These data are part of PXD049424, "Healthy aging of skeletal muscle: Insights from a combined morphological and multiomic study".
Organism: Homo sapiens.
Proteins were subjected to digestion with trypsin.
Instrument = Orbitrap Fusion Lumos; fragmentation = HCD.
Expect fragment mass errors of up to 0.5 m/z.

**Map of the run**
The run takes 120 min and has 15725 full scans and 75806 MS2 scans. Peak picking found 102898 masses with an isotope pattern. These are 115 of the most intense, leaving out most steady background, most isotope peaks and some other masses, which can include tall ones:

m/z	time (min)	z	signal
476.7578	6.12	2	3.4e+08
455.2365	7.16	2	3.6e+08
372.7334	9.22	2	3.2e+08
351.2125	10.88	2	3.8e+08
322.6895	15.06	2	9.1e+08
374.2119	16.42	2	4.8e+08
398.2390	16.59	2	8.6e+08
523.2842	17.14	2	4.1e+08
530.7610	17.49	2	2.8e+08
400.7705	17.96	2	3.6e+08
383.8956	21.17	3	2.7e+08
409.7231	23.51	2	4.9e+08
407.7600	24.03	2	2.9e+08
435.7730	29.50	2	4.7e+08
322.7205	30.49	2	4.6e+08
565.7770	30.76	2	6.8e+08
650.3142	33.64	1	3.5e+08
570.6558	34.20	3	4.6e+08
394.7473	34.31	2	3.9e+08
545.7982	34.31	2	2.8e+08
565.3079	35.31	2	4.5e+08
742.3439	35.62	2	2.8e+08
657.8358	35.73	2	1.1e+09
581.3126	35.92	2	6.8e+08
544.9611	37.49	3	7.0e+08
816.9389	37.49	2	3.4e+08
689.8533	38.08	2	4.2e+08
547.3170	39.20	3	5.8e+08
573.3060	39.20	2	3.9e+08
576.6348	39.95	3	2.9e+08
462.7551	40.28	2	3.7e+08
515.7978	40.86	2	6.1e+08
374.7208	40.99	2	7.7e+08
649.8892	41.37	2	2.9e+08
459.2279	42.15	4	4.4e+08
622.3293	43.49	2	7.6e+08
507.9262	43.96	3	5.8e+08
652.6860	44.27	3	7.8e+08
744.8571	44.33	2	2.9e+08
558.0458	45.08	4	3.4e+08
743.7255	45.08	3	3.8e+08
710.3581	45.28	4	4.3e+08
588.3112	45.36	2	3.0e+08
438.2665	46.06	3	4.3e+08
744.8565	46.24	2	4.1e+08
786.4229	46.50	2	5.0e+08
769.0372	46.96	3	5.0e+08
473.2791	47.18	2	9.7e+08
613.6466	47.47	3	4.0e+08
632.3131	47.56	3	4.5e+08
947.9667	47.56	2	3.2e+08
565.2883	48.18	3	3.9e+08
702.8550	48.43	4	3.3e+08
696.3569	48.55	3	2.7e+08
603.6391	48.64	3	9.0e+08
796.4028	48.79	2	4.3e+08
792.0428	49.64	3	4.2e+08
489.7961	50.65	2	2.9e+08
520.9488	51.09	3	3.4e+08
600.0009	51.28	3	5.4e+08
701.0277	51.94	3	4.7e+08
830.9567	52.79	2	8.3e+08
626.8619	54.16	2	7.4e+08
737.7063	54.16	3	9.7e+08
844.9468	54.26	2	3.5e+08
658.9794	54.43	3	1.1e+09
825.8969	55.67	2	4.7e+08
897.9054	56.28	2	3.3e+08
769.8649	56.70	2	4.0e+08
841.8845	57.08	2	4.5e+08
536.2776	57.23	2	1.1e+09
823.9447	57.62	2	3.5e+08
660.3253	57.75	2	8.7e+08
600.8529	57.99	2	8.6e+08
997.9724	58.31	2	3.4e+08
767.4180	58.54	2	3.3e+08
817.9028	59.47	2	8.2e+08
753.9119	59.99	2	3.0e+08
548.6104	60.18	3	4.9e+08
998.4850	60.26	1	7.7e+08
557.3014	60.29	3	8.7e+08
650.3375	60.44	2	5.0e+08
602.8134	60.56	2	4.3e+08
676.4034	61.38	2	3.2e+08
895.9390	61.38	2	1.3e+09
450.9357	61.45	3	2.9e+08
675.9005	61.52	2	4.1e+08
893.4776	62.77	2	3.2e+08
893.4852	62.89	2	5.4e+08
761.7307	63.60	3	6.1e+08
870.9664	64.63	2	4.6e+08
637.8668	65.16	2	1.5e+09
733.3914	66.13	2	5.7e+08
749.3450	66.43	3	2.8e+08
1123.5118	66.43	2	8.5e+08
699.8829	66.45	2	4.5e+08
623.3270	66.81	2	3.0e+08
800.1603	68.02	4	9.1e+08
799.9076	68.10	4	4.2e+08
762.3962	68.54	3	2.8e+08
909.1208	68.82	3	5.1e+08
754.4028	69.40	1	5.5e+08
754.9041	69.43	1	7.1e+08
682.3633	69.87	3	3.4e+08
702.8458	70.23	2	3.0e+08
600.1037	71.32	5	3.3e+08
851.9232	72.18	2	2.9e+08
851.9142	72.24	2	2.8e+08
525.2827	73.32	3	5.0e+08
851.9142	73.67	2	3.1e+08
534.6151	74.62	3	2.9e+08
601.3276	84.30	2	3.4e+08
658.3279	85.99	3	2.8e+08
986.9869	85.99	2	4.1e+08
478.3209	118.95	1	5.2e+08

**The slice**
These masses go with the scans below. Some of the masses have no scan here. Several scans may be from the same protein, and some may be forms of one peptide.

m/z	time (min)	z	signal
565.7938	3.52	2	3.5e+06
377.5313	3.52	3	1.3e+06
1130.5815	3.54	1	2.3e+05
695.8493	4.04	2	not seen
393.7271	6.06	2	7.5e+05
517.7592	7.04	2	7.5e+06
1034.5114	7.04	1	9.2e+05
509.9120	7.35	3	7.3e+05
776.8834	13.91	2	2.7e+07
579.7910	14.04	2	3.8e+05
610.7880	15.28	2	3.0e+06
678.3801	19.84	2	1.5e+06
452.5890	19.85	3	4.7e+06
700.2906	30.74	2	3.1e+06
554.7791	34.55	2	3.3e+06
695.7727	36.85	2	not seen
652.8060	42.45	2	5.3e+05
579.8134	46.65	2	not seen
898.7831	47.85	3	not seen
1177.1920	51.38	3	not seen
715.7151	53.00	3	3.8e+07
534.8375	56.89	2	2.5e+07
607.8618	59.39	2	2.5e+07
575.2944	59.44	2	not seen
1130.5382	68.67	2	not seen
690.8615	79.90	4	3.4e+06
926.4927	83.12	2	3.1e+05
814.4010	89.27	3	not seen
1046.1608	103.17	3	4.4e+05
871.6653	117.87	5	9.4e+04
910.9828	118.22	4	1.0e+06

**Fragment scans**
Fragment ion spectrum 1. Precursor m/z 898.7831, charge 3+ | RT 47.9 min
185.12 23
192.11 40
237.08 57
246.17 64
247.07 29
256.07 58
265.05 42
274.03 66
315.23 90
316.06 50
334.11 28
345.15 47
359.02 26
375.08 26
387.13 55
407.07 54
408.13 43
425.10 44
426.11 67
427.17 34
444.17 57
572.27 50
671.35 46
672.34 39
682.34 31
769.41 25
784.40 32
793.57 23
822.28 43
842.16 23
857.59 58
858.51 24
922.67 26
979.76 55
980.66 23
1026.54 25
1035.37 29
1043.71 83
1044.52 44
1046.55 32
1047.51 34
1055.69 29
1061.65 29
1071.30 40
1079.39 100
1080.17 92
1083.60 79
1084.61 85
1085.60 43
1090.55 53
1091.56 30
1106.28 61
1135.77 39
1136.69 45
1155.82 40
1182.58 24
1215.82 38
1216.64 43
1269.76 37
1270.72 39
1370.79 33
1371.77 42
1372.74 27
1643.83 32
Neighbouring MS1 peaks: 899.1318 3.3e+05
Call: YTC(+57.02)LAENEAGSQTSVGELIVKEPAK
Certainty: very strong, 99%
From: Titin (TTN, Q8WZ42)
Ions assigned:
237.08,a2
265.05,b2
315.23,y3
407.07,b3-18
425.10,b3
444.17,y4
572.27,y5
671.35,y6
784.40,y7
793.57,y15(2+)
822.28,y16(2+)
857.59,y17(2+)
1026.54,y9
1035.37,b9-17
1043.71,y20(2+)
1079.39,y21(2+)
1083.60,y10
1135.77,y22(2+)
1182.58,y11
1215.82,y23(2+)
1269.76,y12
1370.79,y13

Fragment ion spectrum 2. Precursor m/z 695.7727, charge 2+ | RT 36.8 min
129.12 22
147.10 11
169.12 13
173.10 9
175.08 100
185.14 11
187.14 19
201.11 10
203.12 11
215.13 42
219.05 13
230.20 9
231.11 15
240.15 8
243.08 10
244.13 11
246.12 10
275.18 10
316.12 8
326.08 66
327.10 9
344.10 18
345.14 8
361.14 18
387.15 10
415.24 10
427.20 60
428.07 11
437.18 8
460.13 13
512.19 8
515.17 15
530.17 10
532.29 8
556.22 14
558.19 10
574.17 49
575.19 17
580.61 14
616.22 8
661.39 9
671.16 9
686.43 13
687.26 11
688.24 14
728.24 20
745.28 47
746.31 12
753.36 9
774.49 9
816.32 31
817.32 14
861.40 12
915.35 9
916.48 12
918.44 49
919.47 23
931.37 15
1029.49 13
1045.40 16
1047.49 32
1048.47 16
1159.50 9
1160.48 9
Call: VDMNDAGNFTC(+47.98)R
Certainty: strong, 90%
From: Titin (TTN, Q8WZ42)
Ions assigned:
175.08,y1
187.14,a2
215.13,b2
326.08,y2
427.20,y3
428.07,y3 iso1
460.13,b4
556.22,y4-18
558.19,b5-17
574.17,y4
575.19,b5
688.24,y5
728.24,y6-17
745.28,y6
746.31,y6 iso1
816.32,y7
931.37,y8
1045.40,y9
1047.49,b10-18
1048.47,b10-18 iso1

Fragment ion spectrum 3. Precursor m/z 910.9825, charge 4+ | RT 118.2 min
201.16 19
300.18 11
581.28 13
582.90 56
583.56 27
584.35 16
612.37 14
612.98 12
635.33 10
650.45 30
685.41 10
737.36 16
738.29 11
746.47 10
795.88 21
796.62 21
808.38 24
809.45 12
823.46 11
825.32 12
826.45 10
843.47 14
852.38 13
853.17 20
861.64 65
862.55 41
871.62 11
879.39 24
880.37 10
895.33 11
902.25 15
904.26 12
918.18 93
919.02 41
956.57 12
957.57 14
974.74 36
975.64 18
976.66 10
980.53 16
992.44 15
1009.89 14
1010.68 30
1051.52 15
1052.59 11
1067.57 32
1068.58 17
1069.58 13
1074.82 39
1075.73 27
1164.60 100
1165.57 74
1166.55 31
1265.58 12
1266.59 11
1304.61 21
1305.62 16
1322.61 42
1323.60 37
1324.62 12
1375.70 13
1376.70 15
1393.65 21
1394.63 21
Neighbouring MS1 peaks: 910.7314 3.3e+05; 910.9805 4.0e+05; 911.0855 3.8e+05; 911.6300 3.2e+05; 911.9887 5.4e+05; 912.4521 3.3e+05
Call: EFKPIEVLKEYDVMLLAEVAGTPPFEITWFK selected as M+1
Certainty: very strong, 99%
From: Titin (TTN, Q8WZ42)
Ions assigned:
581.28,y4
582.90,y9(2+)
746.47,b12(2+)
795.88,b13(2+)
823.46,y6
825.32,b7-18
843.47,b7
861.64,b14(2+)
918.18,b15(2+)
956.57,b8
974.74,b16(2+)
1009.89,b17(2+)
1067.57,y8
1068.58,y8 iso1
1074.82,b18(2+)
1164.60,y9
1165.57,y9 iso1
1265.58,y10
1266.59,y10 iso1
1304.61,y11-18
1305.62,y11-18 iso1
1322.61,y11
1323.60,y11 iso1
1375.70,y12-18
1376.70,b11
1393.65,y12
1394.63,y12 iso1

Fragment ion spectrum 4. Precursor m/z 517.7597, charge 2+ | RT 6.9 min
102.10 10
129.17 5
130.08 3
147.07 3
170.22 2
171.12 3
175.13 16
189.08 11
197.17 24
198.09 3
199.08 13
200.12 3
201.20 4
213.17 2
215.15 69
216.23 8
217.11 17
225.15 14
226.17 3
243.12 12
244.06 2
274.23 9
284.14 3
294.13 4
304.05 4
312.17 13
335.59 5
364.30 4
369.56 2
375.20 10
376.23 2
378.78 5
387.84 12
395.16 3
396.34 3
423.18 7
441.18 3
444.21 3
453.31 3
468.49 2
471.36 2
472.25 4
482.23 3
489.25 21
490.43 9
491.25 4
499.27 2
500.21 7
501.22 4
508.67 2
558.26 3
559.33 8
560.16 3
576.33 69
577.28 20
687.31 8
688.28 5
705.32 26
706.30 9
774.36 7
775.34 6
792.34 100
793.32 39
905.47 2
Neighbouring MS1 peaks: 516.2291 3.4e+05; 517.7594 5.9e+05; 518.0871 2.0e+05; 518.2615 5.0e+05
Call: ELSESNTVR
Certainty: very strong, 99%
From: Titin (TTN, Q8WZ42)
Ions assigned:
102.10,a1
175.13,y1
215.15,a2
225.15,b2-18
243.12,b2
274.23,y2
312.17,b3-18
375.20,y3
376.23,y3 iso1
387.84,y7-18(2+)
441.18,b4-18
453.31,y8(2+)
472.25,y4-17
489.25,y4
490.43,y4 iso1
558.26,y5-18
559.33,y5-17
560.16,y5-17 iso1
576.33,y5
577.28,y5 iso1
687.31,y6-18
705.32,y6
706.30,y6 iso1
774.36,y7-18
792.34,y7
793.32,y7 iso1
905.47,y8

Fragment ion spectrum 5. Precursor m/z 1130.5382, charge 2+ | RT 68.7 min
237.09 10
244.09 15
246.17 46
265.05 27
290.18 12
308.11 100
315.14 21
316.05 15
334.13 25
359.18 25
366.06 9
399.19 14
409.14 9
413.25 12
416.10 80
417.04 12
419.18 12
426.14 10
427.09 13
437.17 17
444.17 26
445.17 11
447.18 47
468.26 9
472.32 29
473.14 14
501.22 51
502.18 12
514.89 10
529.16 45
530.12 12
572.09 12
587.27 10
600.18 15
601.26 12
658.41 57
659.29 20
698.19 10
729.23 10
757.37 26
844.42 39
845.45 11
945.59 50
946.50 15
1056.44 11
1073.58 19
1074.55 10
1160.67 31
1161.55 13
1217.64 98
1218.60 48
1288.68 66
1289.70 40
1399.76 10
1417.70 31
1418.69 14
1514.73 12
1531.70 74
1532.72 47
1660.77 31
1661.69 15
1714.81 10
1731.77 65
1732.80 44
Call: YTC(+47.98)LAENEAGSQTSVGELIVK
Certainty: strong, 90%
From: Titin (TTN, Q8WZ42)
Ions assigned:
237.09,a2
246.17,y2
265.05,b2
359.18,y3
416.10,b3
417.04,b3 iso1
472.32,y4
529.16,b4
530.12,b4 iso1
600.18,b5
658.41,y6
659.29,y6 iso1
729.23,b6
757.37,y7
844.42,y8
845.45,y8 iso1
945.59,y9
946.50,y9 iso1
1073.58,y10
1074.55,y10 iso1
1160.67,y11
1161.55,y11 iso1
1217.64,y12
1218.60,y12 iso1
1288.68,y13
1289.70,y13 iso1
1399.76,y14-18
1417.70,y14
1418.69,y14 iso1
1514.73,y15-17
1531.70,y15
1532.72,y15 iso1
1660.77,y16
1661.69,y16 iso1
1714.81,y17-17
1731.77,y17
1732.80,y17 iso1

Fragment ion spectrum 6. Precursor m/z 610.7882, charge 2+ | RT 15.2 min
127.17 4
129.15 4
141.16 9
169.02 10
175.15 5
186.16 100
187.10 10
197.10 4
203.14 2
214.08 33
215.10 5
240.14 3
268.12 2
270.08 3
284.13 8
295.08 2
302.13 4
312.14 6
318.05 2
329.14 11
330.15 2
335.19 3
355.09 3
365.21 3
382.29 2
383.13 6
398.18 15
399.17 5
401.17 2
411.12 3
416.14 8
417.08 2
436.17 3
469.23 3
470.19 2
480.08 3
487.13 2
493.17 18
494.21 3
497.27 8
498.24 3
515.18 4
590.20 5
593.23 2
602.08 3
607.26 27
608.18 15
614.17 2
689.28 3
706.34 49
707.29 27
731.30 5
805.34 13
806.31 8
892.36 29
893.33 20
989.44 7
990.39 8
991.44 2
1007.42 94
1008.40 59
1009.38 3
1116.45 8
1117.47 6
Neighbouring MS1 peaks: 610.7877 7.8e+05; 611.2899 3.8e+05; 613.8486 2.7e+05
Call: NVDSVVNGTC(+57.02)R
Certainty: very strong, 99%
From: Titin (TTN, Q8WZ42)
Ions assigned:
175.15,y1
186.16,a2
197.10,b2-17
214.08,b2
312.14,b3-17
318.05,y2-17
329.14,b3
335.19,y2
398.18,b4-18
416.14,b4
417.08,b4 iso1
436.17,y3
493.17,y4
494.21,y4 iso1
497.27,b5-18
515.18,b5
590.20,y5-17
607.26,y5
614.17,b6
689.28,y6-17
706.34,y6
707.29,y6 iso1
805.34,y7
806.31,y7 iso1
892.36,y8
893.33,y8 iso1
989.44,y9-18
990.39,y9-17
991.44,y9-17 iso1
1007.42,y9
1008.40,y9 iso1

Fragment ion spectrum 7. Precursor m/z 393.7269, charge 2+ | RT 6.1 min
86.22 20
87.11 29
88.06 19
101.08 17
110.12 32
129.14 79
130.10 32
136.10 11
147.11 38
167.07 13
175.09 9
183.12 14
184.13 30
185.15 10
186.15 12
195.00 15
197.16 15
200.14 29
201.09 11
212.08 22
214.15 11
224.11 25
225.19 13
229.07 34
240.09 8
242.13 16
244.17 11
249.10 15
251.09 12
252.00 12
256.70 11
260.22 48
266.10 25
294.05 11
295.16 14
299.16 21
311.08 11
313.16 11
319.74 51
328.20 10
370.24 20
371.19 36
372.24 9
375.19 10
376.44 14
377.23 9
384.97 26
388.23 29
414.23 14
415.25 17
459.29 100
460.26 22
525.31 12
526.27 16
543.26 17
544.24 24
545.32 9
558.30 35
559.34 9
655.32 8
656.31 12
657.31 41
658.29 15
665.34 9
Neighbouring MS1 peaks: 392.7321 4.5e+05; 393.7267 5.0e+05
Call: NNVAQLK
Certainty: very strong, 98%
From: Titin (TTN, Q8WZ42)
Ions assigned:
86.22,Imm-L/I
87.11,a1
129.14,y1-18
147.11,y1
212.08,b2-17
229.07,b2
242.13,y2-18
260.22,y2
311.08,b3-17
328.20,b3
370.24,y3-18
371.19,y3-17 or a4
384.97,precursor-18(2+)
388.23,y3
459.29,y4
460.26,y4 iso1
558.30,y5
559.34,y5 iso1
655.32,y6-17

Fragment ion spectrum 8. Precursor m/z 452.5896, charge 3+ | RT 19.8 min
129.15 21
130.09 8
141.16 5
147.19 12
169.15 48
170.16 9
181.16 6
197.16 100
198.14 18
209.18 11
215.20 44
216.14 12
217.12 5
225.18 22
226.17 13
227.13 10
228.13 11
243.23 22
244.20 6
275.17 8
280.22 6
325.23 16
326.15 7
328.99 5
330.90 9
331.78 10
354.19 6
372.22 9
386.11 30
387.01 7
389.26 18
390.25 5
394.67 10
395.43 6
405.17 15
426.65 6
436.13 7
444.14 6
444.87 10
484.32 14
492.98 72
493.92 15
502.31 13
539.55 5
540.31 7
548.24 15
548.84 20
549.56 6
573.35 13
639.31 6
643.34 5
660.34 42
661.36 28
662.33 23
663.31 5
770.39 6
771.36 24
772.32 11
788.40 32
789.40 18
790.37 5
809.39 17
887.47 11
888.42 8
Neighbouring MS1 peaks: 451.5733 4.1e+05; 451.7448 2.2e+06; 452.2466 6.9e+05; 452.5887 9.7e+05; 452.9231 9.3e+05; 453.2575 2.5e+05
Call: ELEPVQSAINKK
Certainty: very strong, 99%
From: Titin (TTN, Q8WZ42)
Ions assigned:
147.19,y1
215.20,a2
225.18,b2-18
243.23,b2
275.17,y2
330.90,y6(2+)
354.19,b3-18
372.22,b3 or y3-17
389.26,y3
390.25,y3 iso1
394.67,y7(2+)
492.98,y9(2+)
502.31,y4
540.31,a5
573.35,y5
643.34,y6-17
660.34,y6
770.39,y7-18
788.40,y7
789.40,y7 iso1
887.47,y8
888.42,y8 iso1

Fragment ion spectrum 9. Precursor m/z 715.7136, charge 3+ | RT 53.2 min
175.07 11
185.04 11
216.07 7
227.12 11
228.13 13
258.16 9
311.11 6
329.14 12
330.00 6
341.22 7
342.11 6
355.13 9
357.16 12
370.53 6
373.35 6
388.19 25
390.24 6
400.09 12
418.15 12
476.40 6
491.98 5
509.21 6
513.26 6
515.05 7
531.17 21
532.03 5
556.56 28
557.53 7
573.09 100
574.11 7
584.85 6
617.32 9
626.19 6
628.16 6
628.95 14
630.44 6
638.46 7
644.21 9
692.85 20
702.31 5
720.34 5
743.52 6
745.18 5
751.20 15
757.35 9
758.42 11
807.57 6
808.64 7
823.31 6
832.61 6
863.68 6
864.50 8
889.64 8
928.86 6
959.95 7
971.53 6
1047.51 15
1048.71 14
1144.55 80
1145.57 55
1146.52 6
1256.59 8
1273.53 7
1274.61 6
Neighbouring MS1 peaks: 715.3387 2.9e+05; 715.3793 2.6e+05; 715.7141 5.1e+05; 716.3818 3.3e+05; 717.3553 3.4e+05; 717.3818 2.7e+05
Call: DSSGALIVQEPPSFVTKPGSK selected as M+1
Certainty: strong, 90%
From: Titin (TTN, Q8WZ42)
Ions assigned:
175.07,a2
185.04,b2-18
216.07,y2-18
329.14,b4-18
388.19,y4
400.09,b5-18
418.15,b5
513.26,b6-18
531.17,b6
532.03,b6 iso1
573.09,y11(2+)
617.32,y6
626.19,b7-18
644.21,b7
692.85,y13-17(2+) or y13-18(2+)
751.20,y14(2+)
807.57,y15(2+)
971.53,y19(2+)
1047.51,y10
1144.55,y11
1145.57,y11 iso1
1256.59,y12-17
1273.53,y12
1274.61,y12 iso1

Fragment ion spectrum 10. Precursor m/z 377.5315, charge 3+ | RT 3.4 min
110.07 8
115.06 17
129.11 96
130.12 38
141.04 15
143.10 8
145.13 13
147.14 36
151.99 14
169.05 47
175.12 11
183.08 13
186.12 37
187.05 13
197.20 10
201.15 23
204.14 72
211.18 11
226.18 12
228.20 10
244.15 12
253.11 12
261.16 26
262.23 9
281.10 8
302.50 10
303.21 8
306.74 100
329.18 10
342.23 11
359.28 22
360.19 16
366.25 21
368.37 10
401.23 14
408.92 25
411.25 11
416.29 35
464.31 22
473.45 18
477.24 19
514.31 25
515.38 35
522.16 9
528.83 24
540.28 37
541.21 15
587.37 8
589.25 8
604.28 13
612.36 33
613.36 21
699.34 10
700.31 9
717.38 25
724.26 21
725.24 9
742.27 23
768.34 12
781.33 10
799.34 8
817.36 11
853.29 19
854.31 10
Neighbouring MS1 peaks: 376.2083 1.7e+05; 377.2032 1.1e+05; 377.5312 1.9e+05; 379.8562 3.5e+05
Call: GQEVIREDGK
Certainty: very strong, 99%
From: Titin (TTN, Q8WZ42)
Ions assigned:
129.11,y1-18
147.14,y1
169.05,b2-17
186.12,b2
204.14,y2
342.23,b6(2+)
359.28,y6(2+)
408.92,y7(2+)
464.31,b8(2+) or y8-18(2+)
473.45,y8(2+)
604.28,y5
717.38,y6

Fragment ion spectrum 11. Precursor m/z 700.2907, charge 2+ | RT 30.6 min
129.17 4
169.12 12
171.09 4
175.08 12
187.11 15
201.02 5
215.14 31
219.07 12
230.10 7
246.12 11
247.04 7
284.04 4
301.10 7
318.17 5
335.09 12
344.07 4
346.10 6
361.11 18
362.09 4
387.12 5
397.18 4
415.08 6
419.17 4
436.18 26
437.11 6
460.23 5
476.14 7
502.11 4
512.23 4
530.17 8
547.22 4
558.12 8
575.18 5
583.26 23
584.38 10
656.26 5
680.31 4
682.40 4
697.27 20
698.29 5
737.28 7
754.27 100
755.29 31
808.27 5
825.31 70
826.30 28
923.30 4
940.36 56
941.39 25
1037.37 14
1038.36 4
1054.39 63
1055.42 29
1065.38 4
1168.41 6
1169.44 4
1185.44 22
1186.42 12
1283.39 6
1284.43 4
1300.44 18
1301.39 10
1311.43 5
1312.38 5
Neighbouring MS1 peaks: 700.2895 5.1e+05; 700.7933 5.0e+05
Against scan 2, this peptide measures about 9.04 Da heavier. Shared peaks include that scan's b2, b4, b5 and y1. Moved by the same mass: that scan's y2 to 335.09, y3 to 436.18, y4 to 583.26, y5 to 697.27, y6 to 754.27.
Call: VDMNDAGNFTC(+57.02)R
Certainty: very strong, 99%
From: Titin (TTN, Q8WZ42)
Ions assigned:
175.08,y1
187.11,a2
215.14,b2
335.09,y2
346.10,b3
419.17,y3-17
436.18,y3
437.11,y3 iso1
460.23,b4
547.22,a5
558.12,b5-17
575.18,b5
583.26,y4
584.38,y4 iso1
680.31,y5-17
697.27,y5
698.29,y5 iso1
737.28,y6-17
754.27,y6
755.29,y6 iso1
808.27,y7-17
825.31,y7
826.30,y7 iso1
923.30,y8-17
940.36,y8
941.39,y8 iso1
1037.37,y9-17 or a10
1054.39,y9
1055.42,y9 iso1
1065.38,b10
1168.41,y10-17
1169.44,y10-17 iso1
1185.44,y10
1186.42,y10 iso1
1283.39,y11-17
1284.43,y11-17 iso1
1300.44,y11
1301.39,y11 iso1

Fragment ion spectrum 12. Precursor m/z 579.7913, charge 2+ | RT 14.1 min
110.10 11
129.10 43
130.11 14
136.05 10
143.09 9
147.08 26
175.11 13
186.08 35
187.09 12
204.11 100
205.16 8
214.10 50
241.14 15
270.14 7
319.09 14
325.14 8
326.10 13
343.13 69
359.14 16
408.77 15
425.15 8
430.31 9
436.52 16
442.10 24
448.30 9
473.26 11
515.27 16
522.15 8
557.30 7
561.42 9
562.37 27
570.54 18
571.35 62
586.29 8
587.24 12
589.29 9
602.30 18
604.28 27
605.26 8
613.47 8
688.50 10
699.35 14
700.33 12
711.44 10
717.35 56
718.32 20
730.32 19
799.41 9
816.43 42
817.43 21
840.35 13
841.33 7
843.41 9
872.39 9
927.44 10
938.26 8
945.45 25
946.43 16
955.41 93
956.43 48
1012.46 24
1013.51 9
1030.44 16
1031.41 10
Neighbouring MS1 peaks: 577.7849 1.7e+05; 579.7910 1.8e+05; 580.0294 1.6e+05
Relative to scan 10, the neutral mass is about 28.00 Da heavier. Shared peaks include that scan's y1, y2, y5, y6, y6(2+), y7(2+) and y8(2+). Moved by the same mass: scan 10's b2 to 214.10.
Call: (+27.99)-GQEVIREDGK
Certainty: strong, 90%
From: Titin (TTN, Q8WZ42)
Ions assigned:
129.10,y1-18
147.08,y1
186.08,a2
204.11,y2
214.10,b2
319.09,y3
325.14,b3-18
326.10,b3-17
343.13,b3
359.14,y6(2+)
408.77,y7(2+)
425.15,b4-17
442.10,b4
448.30,y4
473.26,y8(2+)
586.29,y5-18
587.24,y5-17
604.28,y5
605.26,y5 iso1
699.35,y6-18
711.44,b6
717.35,y6
718.32,y6 iso1
799.41,y7-17
816.43,y7
817.43,y7 iso1
840.35,b7
841.33,b7 iso1
927.44,y8-18 or a8
945.45,y8
946.43,y8 iso1
955.41,b8
956.43,b8 iso1
1012.46,b9
1013.51,b9 iso1

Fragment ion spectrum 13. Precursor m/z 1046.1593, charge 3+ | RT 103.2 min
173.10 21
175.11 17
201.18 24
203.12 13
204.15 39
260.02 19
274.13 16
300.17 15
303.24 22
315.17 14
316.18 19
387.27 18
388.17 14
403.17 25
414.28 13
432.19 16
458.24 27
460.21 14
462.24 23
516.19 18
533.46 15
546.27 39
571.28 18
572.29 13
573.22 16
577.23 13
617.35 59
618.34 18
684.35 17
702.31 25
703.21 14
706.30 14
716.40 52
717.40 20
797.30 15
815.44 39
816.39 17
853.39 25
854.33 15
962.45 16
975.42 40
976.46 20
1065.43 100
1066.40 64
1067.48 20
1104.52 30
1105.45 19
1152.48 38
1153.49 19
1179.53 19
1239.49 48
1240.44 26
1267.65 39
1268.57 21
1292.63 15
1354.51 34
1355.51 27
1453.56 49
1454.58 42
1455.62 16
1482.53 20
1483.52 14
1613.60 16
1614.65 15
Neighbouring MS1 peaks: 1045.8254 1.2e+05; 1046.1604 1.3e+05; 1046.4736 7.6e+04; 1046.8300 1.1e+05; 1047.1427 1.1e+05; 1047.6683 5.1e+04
Call: SLVC(+57.02)LEIFSFNSADVGEYEC(+57.02)VVANEVGK selected as M+1
Certainty: strong, 90%
Other contenders: SLVC(+57.02)LEIFSFN(+0.98)SADVGEYEC(+57.02)VVANEVGK, very weak, 10%
Either deamidation, or the instrument picked a heavier isotope.
From: Titin (TTN, Q8WZ42)
Ions assigned (best match):
173.10,a2
201.18,b2
204.15,y2
300.17,b3
303.24,y3
414.28,y4-18
432.19,y4 or a4
460.21,b4
546.27,y5
573.22,b5
617.35,y6
618.34,y6 iso1
684.35,b6-18
702.31,b6
703.21,b6 iso1
716.40,y7
717.40,y7 iso1
815.44,y8 or b7
962.45,b8
975.42,y9
976.46,y9 iso1
1104.52,y10
1105.45,y10 iso1
1267.65,y11
1268.57,y11 iso1
1292.63,b11-18
1453.56,y13
1454.58,y13 iso1

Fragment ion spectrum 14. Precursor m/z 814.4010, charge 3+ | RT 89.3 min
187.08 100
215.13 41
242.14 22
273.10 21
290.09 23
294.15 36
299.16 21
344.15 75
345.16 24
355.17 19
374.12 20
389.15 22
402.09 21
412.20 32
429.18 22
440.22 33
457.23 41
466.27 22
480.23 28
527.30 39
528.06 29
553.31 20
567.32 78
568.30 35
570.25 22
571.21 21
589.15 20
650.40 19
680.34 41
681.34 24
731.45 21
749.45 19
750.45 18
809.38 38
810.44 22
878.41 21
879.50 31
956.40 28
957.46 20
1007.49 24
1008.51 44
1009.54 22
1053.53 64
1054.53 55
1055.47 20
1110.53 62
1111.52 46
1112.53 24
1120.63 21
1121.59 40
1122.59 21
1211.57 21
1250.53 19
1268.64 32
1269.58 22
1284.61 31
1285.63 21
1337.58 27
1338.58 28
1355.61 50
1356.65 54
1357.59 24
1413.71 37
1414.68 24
Call: GTNALLQC(+57.02)EVSGTGPFEISWFK
Certainty: very strong, 99%
From: Titin (TTN, Q8WZ42)
Ions assigned:
273.10,b3
294.15,y2
344.15,b4
429.18,a5
440.22,b5-17
457.23,b5
480.23,y3
527.30,y8(2+)
553.31,b6-17
567.32,y4
568.30,y4 iso1
570.25,b6
680.34,y5
809.38,y6
810.44,y6 iso1
956.40,y7
957.46,y7 iso1
1053.53,y8
1110.53,y9
1111.52,y9 iso1
1211.57,y10
1268.64,y11
1269.58,y11 iso1
1338.58,y12-17
1355.61,y12

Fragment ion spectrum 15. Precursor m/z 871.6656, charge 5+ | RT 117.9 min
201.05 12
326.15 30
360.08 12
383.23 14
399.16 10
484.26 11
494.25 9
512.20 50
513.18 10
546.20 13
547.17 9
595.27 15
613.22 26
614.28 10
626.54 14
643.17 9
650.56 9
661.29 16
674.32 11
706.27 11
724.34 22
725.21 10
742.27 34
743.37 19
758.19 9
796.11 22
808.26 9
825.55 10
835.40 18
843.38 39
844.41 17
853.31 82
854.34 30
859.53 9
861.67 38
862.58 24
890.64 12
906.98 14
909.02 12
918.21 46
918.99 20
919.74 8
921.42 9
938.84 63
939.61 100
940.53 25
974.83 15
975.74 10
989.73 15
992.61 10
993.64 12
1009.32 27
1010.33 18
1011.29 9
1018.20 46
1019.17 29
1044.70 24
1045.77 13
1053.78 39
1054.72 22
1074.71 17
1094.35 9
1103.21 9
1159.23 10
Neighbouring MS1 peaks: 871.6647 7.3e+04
Call: EFKPIEVLKEYDVMLLAEVAGTPPFEITWFKDNTILR selected as M+2
Certainty: strong, 90%
From: Titin (TTN, Q8WZ42)
Ions assigned:
383.23,y3-18
484.26,b4-18 or y4-18
796.11,b13(2+)
825.55,b7-18
843.38,b7
844.41,b7 iso1
859.53,y7
861.67,b14(2+)
890.64,y14(2+)
918.21,b15(2+)
974.83,b16(2+)
1018.20,y17(2+)
1053.78,y18(2+)
1074.71,b18(2+)
1103.21,y19(2+)

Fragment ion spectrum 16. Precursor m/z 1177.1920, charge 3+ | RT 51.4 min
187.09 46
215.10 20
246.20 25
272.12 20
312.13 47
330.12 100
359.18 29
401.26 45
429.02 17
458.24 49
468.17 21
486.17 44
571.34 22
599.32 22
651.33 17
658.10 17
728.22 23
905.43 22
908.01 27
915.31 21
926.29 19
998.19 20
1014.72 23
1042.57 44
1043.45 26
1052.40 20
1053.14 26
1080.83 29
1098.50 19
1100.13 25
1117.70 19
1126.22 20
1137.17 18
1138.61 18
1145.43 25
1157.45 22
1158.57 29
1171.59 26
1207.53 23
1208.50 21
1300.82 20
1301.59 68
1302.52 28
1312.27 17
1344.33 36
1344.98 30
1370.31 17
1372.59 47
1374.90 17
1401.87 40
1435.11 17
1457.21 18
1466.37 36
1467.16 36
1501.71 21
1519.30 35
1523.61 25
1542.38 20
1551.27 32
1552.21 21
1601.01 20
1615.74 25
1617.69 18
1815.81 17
Call: LTDVGIEDSGEYM(+15.99)C(+57.02)EAQNEAGSDHC(+57.02)SSIVIVK
Certainty: strong, 90%
From: Titin (TTN, Q8WZ42)
Ions assigned:
187.09,a2
215.10,b2
246.20,y2
312.13,b3-18
330.12,b3
359.18,y3
429.02,b4
458.24,y4
468.17,b5-18
486.17,b5
571.34,y5
599.32,b6
651.33,y12(2+)
728.22,b7
905.43,y8
908.01,y17(2+)
1014.72,b18(2+)
1042.57,y9
1043.45,y9 iso1
1052.40,y19(2+)
1098.50,b11-18
1126.22,y20(2+)
1157.45,y10
1207.53,y21(2+)
1300.82,y23(2+)
1301.59,y12
1302.52,y12 iso1
1344.33,y24(2+)
1372.59,y13
1401.87,y25(2+)
1457.21,y26-18(2+)
1466.37,y26(2+)
1501.71,y14
1551.27,y28(2+)
1601.01,y29(2+)
1615.74,y15

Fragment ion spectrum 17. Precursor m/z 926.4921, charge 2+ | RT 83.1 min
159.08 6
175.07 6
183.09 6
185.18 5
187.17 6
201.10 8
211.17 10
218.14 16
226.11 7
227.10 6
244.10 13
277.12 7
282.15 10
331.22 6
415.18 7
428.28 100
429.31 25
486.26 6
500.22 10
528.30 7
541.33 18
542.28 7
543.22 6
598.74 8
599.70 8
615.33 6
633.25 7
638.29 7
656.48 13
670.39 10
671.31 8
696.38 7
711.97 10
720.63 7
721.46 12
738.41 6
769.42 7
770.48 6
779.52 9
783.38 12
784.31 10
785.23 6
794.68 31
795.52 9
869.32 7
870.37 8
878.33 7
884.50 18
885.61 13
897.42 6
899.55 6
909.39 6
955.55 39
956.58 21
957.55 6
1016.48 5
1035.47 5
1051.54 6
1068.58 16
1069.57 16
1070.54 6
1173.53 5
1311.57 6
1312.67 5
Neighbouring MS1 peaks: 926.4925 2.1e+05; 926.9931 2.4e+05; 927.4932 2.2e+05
Call: IC(+47.98)FEDKIATLEIPLAK
Certainty: strong, 90%
From: Titin (TTN, Q8WZ42)
Ions assigned:
201.10,y2-17
218.14,y2
331.22,y3
428.28,y4
429.31,y4 iso1
541.33,y5
542.28,y5 iso1
598.74,y11(2+)
638.29,b5-18
656.48,y12(2+) or b11(2+)
670.39,y6
711.97,y13-18(2+)
783.38,y7
784.31,b6
785.23,b6 iso1
794.68,y14(2+)
869.32,a7
884.50,y8
885.61,y8 iso1
897.42,b7
955.55,y9
956.58,y9 iso1
1068.58,y10
1069.57,b9
1070.54,b9 iso1
1311.57,b11
1312.67,b11 iso1

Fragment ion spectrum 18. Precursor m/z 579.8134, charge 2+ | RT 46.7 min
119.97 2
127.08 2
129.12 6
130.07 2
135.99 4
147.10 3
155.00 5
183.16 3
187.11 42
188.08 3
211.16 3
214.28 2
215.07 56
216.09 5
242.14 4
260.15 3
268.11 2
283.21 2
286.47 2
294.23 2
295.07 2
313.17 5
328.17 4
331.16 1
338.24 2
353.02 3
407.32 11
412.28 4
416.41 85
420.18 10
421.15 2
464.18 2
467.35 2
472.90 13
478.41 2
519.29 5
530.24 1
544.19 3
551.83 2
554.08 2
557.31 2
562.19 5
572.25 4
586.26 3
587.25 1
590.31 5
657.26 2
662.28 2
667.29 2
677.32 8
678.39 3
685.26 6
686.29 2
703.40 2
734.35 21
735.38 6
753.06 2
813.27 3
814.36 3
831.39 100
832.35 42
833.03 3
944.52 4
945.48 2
Call: DVLPGSAVC(+57.02)LK
Certainty: very strong, 99%
From: Titin (TTN, Q8WZ42)
Ions assigned:
129.12,y1-18
147.10,y1
187.11,a2
215.07,b2
242.14,y2-18
260.15,y2
328.17,b3
407.32,y8-18(2+) or b4-18
416.41,y8(2+)
420.18,y3
421.15,y3 iso1
464.18,b5-18
472.90,y9(2+)
519.29,y4
572.25,y5-18
590.31,y5
677.32,y6
678.39,y6 iso1
734.35,y7
735.38,y7 iso1
831.39,y8
832.35,y8 iso1
944.52,y9
945.48,y9 iso1

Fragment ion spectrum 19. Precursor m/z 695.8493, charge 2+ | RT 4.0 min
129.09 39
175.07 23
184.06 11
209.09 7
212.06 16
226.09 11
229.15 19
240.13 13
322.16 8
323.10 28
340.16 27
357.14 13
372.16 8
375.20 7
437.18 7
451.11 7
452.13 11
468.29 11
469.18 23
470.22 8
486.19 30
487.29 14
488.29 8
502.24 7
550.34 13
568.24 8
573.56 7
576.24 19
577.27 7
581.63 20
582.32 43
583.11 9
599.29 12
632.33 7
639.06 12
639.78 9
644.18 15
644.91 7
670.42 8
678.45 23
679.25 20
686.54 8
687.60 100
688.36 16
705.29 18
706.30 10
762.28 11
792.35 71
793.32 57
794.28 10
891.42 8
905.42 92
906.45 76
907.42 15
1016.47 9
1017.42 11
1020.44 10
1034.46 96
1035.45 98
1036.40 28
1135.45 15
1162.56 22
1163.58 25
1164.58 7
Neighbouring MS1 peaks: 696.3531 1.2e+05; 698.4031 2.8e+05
Compared with scan 4, the neutral mass is about 356.18 Da heavier. The peaks in common include scan 4's y1, y3, y5, y6, y7 and y8. Moved by the same mass: that scan's b2 to 599.29 (b5 here).
Call: NNKELSESNTVR
Certainty: very strong, 99%
From: Titin (TTN, Q8WZ42)
Ions assigned:
175.07,y1
212.06,b2-17
229.15,b2
340.16,b3-17
357.14,b3
375.20,y3
469.18,b4-17
470.22,b4-17 iso1
486.19,b4
576.24,y5
577.27,y5 iso1
599.29,b5
639.06,y11(2+)
687.60,precursor-17(2+)
705.29,y6
706.30,y6 iso1
792.35,y7
905.42,y8
1016.47,b9 or y9-18
1017.42,y9-17
1034.46,y9
1162.56,y10

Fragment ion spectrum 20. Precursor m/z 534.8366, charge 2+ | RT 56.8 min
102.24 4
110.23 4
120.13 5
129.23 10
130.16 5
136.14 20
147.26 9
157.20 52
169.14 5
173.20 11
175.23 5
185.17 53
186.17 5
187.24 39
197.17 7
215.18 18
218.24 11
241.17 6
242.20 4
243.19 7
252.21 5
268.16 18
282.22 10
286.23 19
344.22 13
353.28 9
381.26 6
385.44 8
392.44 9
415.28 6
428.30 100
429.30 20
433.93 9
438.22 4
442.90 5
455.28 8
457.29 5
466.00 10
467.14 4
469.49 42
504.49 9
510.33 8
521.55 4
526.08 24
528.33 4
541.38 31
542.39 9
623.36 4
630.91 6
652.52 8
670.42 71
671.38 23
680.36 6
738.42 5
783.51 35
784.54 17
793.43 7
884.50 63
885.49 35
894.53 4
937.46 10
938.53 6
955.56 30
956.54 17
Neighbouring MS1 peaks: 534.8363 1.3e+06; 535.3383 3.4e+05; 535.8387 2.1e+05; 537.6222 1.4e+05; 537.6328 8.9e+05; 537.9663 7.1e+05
Compared with scan 17, this peptide measures about 783.31 Da lighter. Recurring here: scan 17's y2, y4, y5, y6, y7, y8 and y9. Moved by the same mass: that scan's b9 to 286.23 (b3 here), b11 to 528.33 (b5 here).
Call: IATLEIPLAK
Certainty: very strong, 99%
From: Titin (TTN, Q8WZ42)
Ions assigned:
147.26,y1
157.20,a2
185.17,b2
218.24,y2
268.16,b3-18
286.23,b3
381.26,b4-18
392.44,y7(2+)
428.30,y4
429.30,y4 iso1
433.93,y8-18(2+)
442.90,y8(2+)
469.49,y9-18(2+)
510.33,b5-18
526.08,precursor-18(2+)
528.33,b5
541.38,y5
542.39,y5 iso1
623.36,b6-18
670.42,y6
671.38,y6 iso1
738.42,b7
783.51,y7
784.54,y7 iso1
884.50,y8
885.49,y8 iso1
894.53,a9
955.56,y9
956.54,y9 iso1

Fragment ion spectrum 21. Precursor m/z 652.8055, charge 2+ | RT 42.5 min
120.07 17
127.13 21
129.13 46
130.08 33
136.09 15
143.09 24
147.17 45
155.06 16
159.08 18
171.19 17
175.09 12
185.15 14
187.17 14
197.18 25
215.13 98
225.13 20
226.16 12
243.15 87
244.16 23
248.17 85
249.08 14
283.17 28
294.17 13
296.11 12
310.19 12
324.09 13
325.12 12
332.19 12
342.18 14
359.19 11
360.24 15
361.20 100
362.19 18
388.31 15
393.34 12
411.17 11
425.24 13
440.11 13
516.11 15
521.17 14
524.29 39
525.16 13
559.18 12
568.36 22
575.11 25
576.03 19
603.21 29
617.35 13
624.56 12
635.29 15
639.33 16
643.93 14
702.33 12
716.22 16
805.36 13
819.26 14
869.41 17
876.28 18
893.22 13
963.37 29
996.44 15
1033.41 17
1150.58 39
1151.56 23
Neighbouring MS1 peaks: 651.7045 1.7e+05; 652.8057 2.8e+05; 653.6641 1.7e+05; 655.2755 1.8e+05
Call: ELVSGGSC(+47.98)YITK
Certainty: strong, 85%
From: Titin (TTN, Q8WZ42)
Ions assigned:
129.13,y1-18
136.09,Imm-Y
147.17,y1
215.13,a2
225.13,b2-18
243.15,b2
248.17,y2
324.09,b3-18
342.18,b3
361.20,y3
362.19,y3 iso1
411.17,b4-18
524.29,y4
525.16,y4 iso1
643.93,precursor-18(2+)
819.26,y7
876.28,y8
963.37,y9

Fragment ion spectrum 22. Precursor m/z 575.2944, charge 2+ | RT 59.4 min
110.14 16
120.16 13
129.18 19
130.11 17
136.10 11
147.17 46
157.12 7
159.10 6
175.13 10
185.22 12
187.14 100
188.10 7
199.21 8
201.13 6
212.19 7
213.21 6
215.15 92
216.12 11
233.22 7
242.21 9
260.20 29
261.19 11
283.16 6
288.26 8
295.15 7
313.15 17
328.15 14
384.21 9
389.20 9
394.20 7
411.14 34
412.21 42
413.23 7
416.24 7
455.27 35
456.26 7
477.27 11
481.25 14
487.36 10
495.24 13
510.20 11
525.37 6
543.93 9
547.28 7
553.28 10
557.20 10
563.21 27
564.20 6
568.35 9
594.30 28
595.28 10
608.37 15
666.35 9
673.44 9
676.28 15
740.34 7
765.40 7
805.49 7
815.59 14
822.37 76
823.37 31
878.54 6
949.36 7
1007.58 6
Relative to scan 18, this peptide measures about 9.04 Da lighter. Recurring here: scan 18's b2, b3, y1 and y2. Moved by the same mass: that scan's y3 to 411.14, y4 to 510.20, y8 to 822.37.
Call: DVLPGSAVC(+47.98)LK
Certainty: strong, 90%
From: Titin (TTN, Q8WZ42)
Ions assigned:
129.18,y1-18
147.17,y1
187.14,a2
215.15,b2
242.21,y2-18
260.20,y2
328.15,b3
394.20,y3-17
411.14,y3
510.20,y4
805.49,y8-17
822.37,y8
823.37,y8 iso1

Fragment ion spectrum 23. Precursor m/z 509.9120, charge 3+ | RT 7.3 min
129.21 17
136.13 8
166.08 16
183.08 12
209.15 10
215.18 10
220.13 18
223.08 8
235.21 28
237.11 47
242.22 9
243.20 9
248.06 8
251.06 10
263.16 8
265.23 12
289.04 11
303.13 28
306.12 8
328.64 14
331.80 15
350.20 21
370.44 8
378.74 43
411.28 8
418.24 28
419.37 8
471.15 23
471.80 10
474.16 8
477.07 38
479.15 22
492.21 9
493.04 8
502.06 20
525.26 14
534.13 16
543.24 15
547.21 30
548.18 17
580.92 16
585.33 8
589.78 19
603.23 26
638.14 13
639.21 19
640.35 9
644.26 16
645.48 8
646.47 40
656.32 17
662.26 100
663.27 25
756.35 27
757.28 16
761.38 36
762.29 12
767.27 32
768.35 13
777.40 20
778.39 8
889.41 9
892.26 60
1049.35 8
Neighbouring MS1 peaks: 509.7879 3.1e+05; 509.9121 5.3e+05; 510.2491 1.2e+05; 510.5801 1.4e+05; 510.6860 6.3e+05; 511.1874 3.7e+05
Call: VHLEC(+57.02)QVDEDRK
Certainty: very strong, 99%
From: Titin (TTN, Q8WZ42)
Ions assigned:
209.15,a2
237.11,b2
303.13,y2
331.80,y5(2+)
350.20,b3
418.24,y3
419.37,y3 iso1
477.07,y11(3+)
479.15,b4
525.26,y8(2+)
547.21,y4
589.78,y9(2+)
639.21,b5
640.35,b5 iso1
644.26,y5-18
646.47,y10(2+)
662.26,y5
663.27,y5 iso1
761.38,y6
762.29,y6 iso1
767.27,b6
768.35,b6 iso1
889.41,y7
1049.35,y8

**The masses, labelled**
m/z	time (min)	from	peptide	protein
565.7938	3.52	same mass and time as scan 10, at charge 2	GQEVIREDGK	TTN
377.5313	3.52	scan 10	GQEVIREDGK	TTN
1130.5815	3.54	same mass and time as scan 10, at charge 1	GQEVIREDGK	TTN
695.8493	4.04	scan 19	NNKELSESNTVR	TTN
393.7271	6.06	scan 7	NNVAQLK	TTN
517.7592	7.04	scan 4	ELSESNTVR	TTN
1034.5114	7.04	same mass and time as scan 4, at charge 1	ELSESNTVR	TTN
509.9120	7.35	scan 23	VHLEC(+57.02)QVDEDRK	TTN
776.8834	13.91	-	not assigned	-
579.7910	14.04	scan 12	(+27.99)-GQEVIREDGK	TTN
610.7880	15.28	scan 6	NVDSVVNGTC(+57.02)R	TTN
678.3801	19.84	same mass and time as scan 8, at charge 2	ELEPVQSAINKK	TTN
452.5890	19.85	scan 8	ELEPVQSAINKK	TTN
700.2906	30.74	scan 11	VDMNDAGNFTC(+57.02)R	TTN
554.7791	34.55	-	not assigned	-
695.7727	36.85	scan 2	VDMNDAGNFTC(+47.98)R	TTN
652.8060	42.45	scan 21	ELVSGGSC(+47.98)YITK	TTN
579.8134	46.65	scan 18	DVLPGSAVC(+57.02)LK	TTN
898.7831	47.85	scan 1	YTC(+57.02)LAENEAGSQTSVGELIVKEPAK	TTN
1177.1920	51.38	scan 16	LTDVGIEDSGEYM(+15.99)C(+57.02)EAQNEAGSDHC(+57.02)SSIVIVK	TTN
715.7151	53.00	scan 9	DSSGALIVQEPPSFVTKPGSK selected as M+1	TTN
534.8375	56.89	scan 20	IATLEIPLAK	TTN
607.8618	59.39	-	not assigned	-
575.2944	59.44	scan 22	DVLPGSAVC(+47.98)LK	TTN
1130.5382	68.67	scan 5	YTC(+47.98)LAENEAGSQTSVGELIVK	TTN
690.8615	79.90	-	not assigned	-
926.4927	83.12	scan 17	IC(+47.98)FEDKIATLEIPLAK	TTN
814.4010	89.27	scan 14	GTNALLQC(+57.02)EVSGTGPFEISWFK	TTN
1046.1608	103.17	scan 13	SLVC(+57.02)LEIFSFNSADVGEYEC(+57.02)VVANEVGK selected as M+1	TTN
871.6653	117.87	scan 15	EFKPIEVLKEYDVMLLAEVAGTPPFEITWFKDNTILR selected as M+2	TTN
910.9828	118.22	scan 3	EFKPIEVLKEYDVMLLAEVAGTPPFEITWFK selected as M+1	TTN

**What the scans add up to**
- Scans 1, 2, 3, 4, 5, 6, 7, 8, 9, 10, 11, 12, 13, 14, 15, 16, 17, 18, 19, 20, 21, 22 and 23: 20 peptides of Titin (TTN, Q8WZ42). These scans cover residues 4576-4599, 4619-4634, 4701-4712, 4772-4793, 4811-4838, 4887-4896, 4921-4945, 4996-5002, 5048-5058, 5102-5113, 5122-5153, 5172-5183, 5286-5317 and 5325-5361 of its 34350 residues.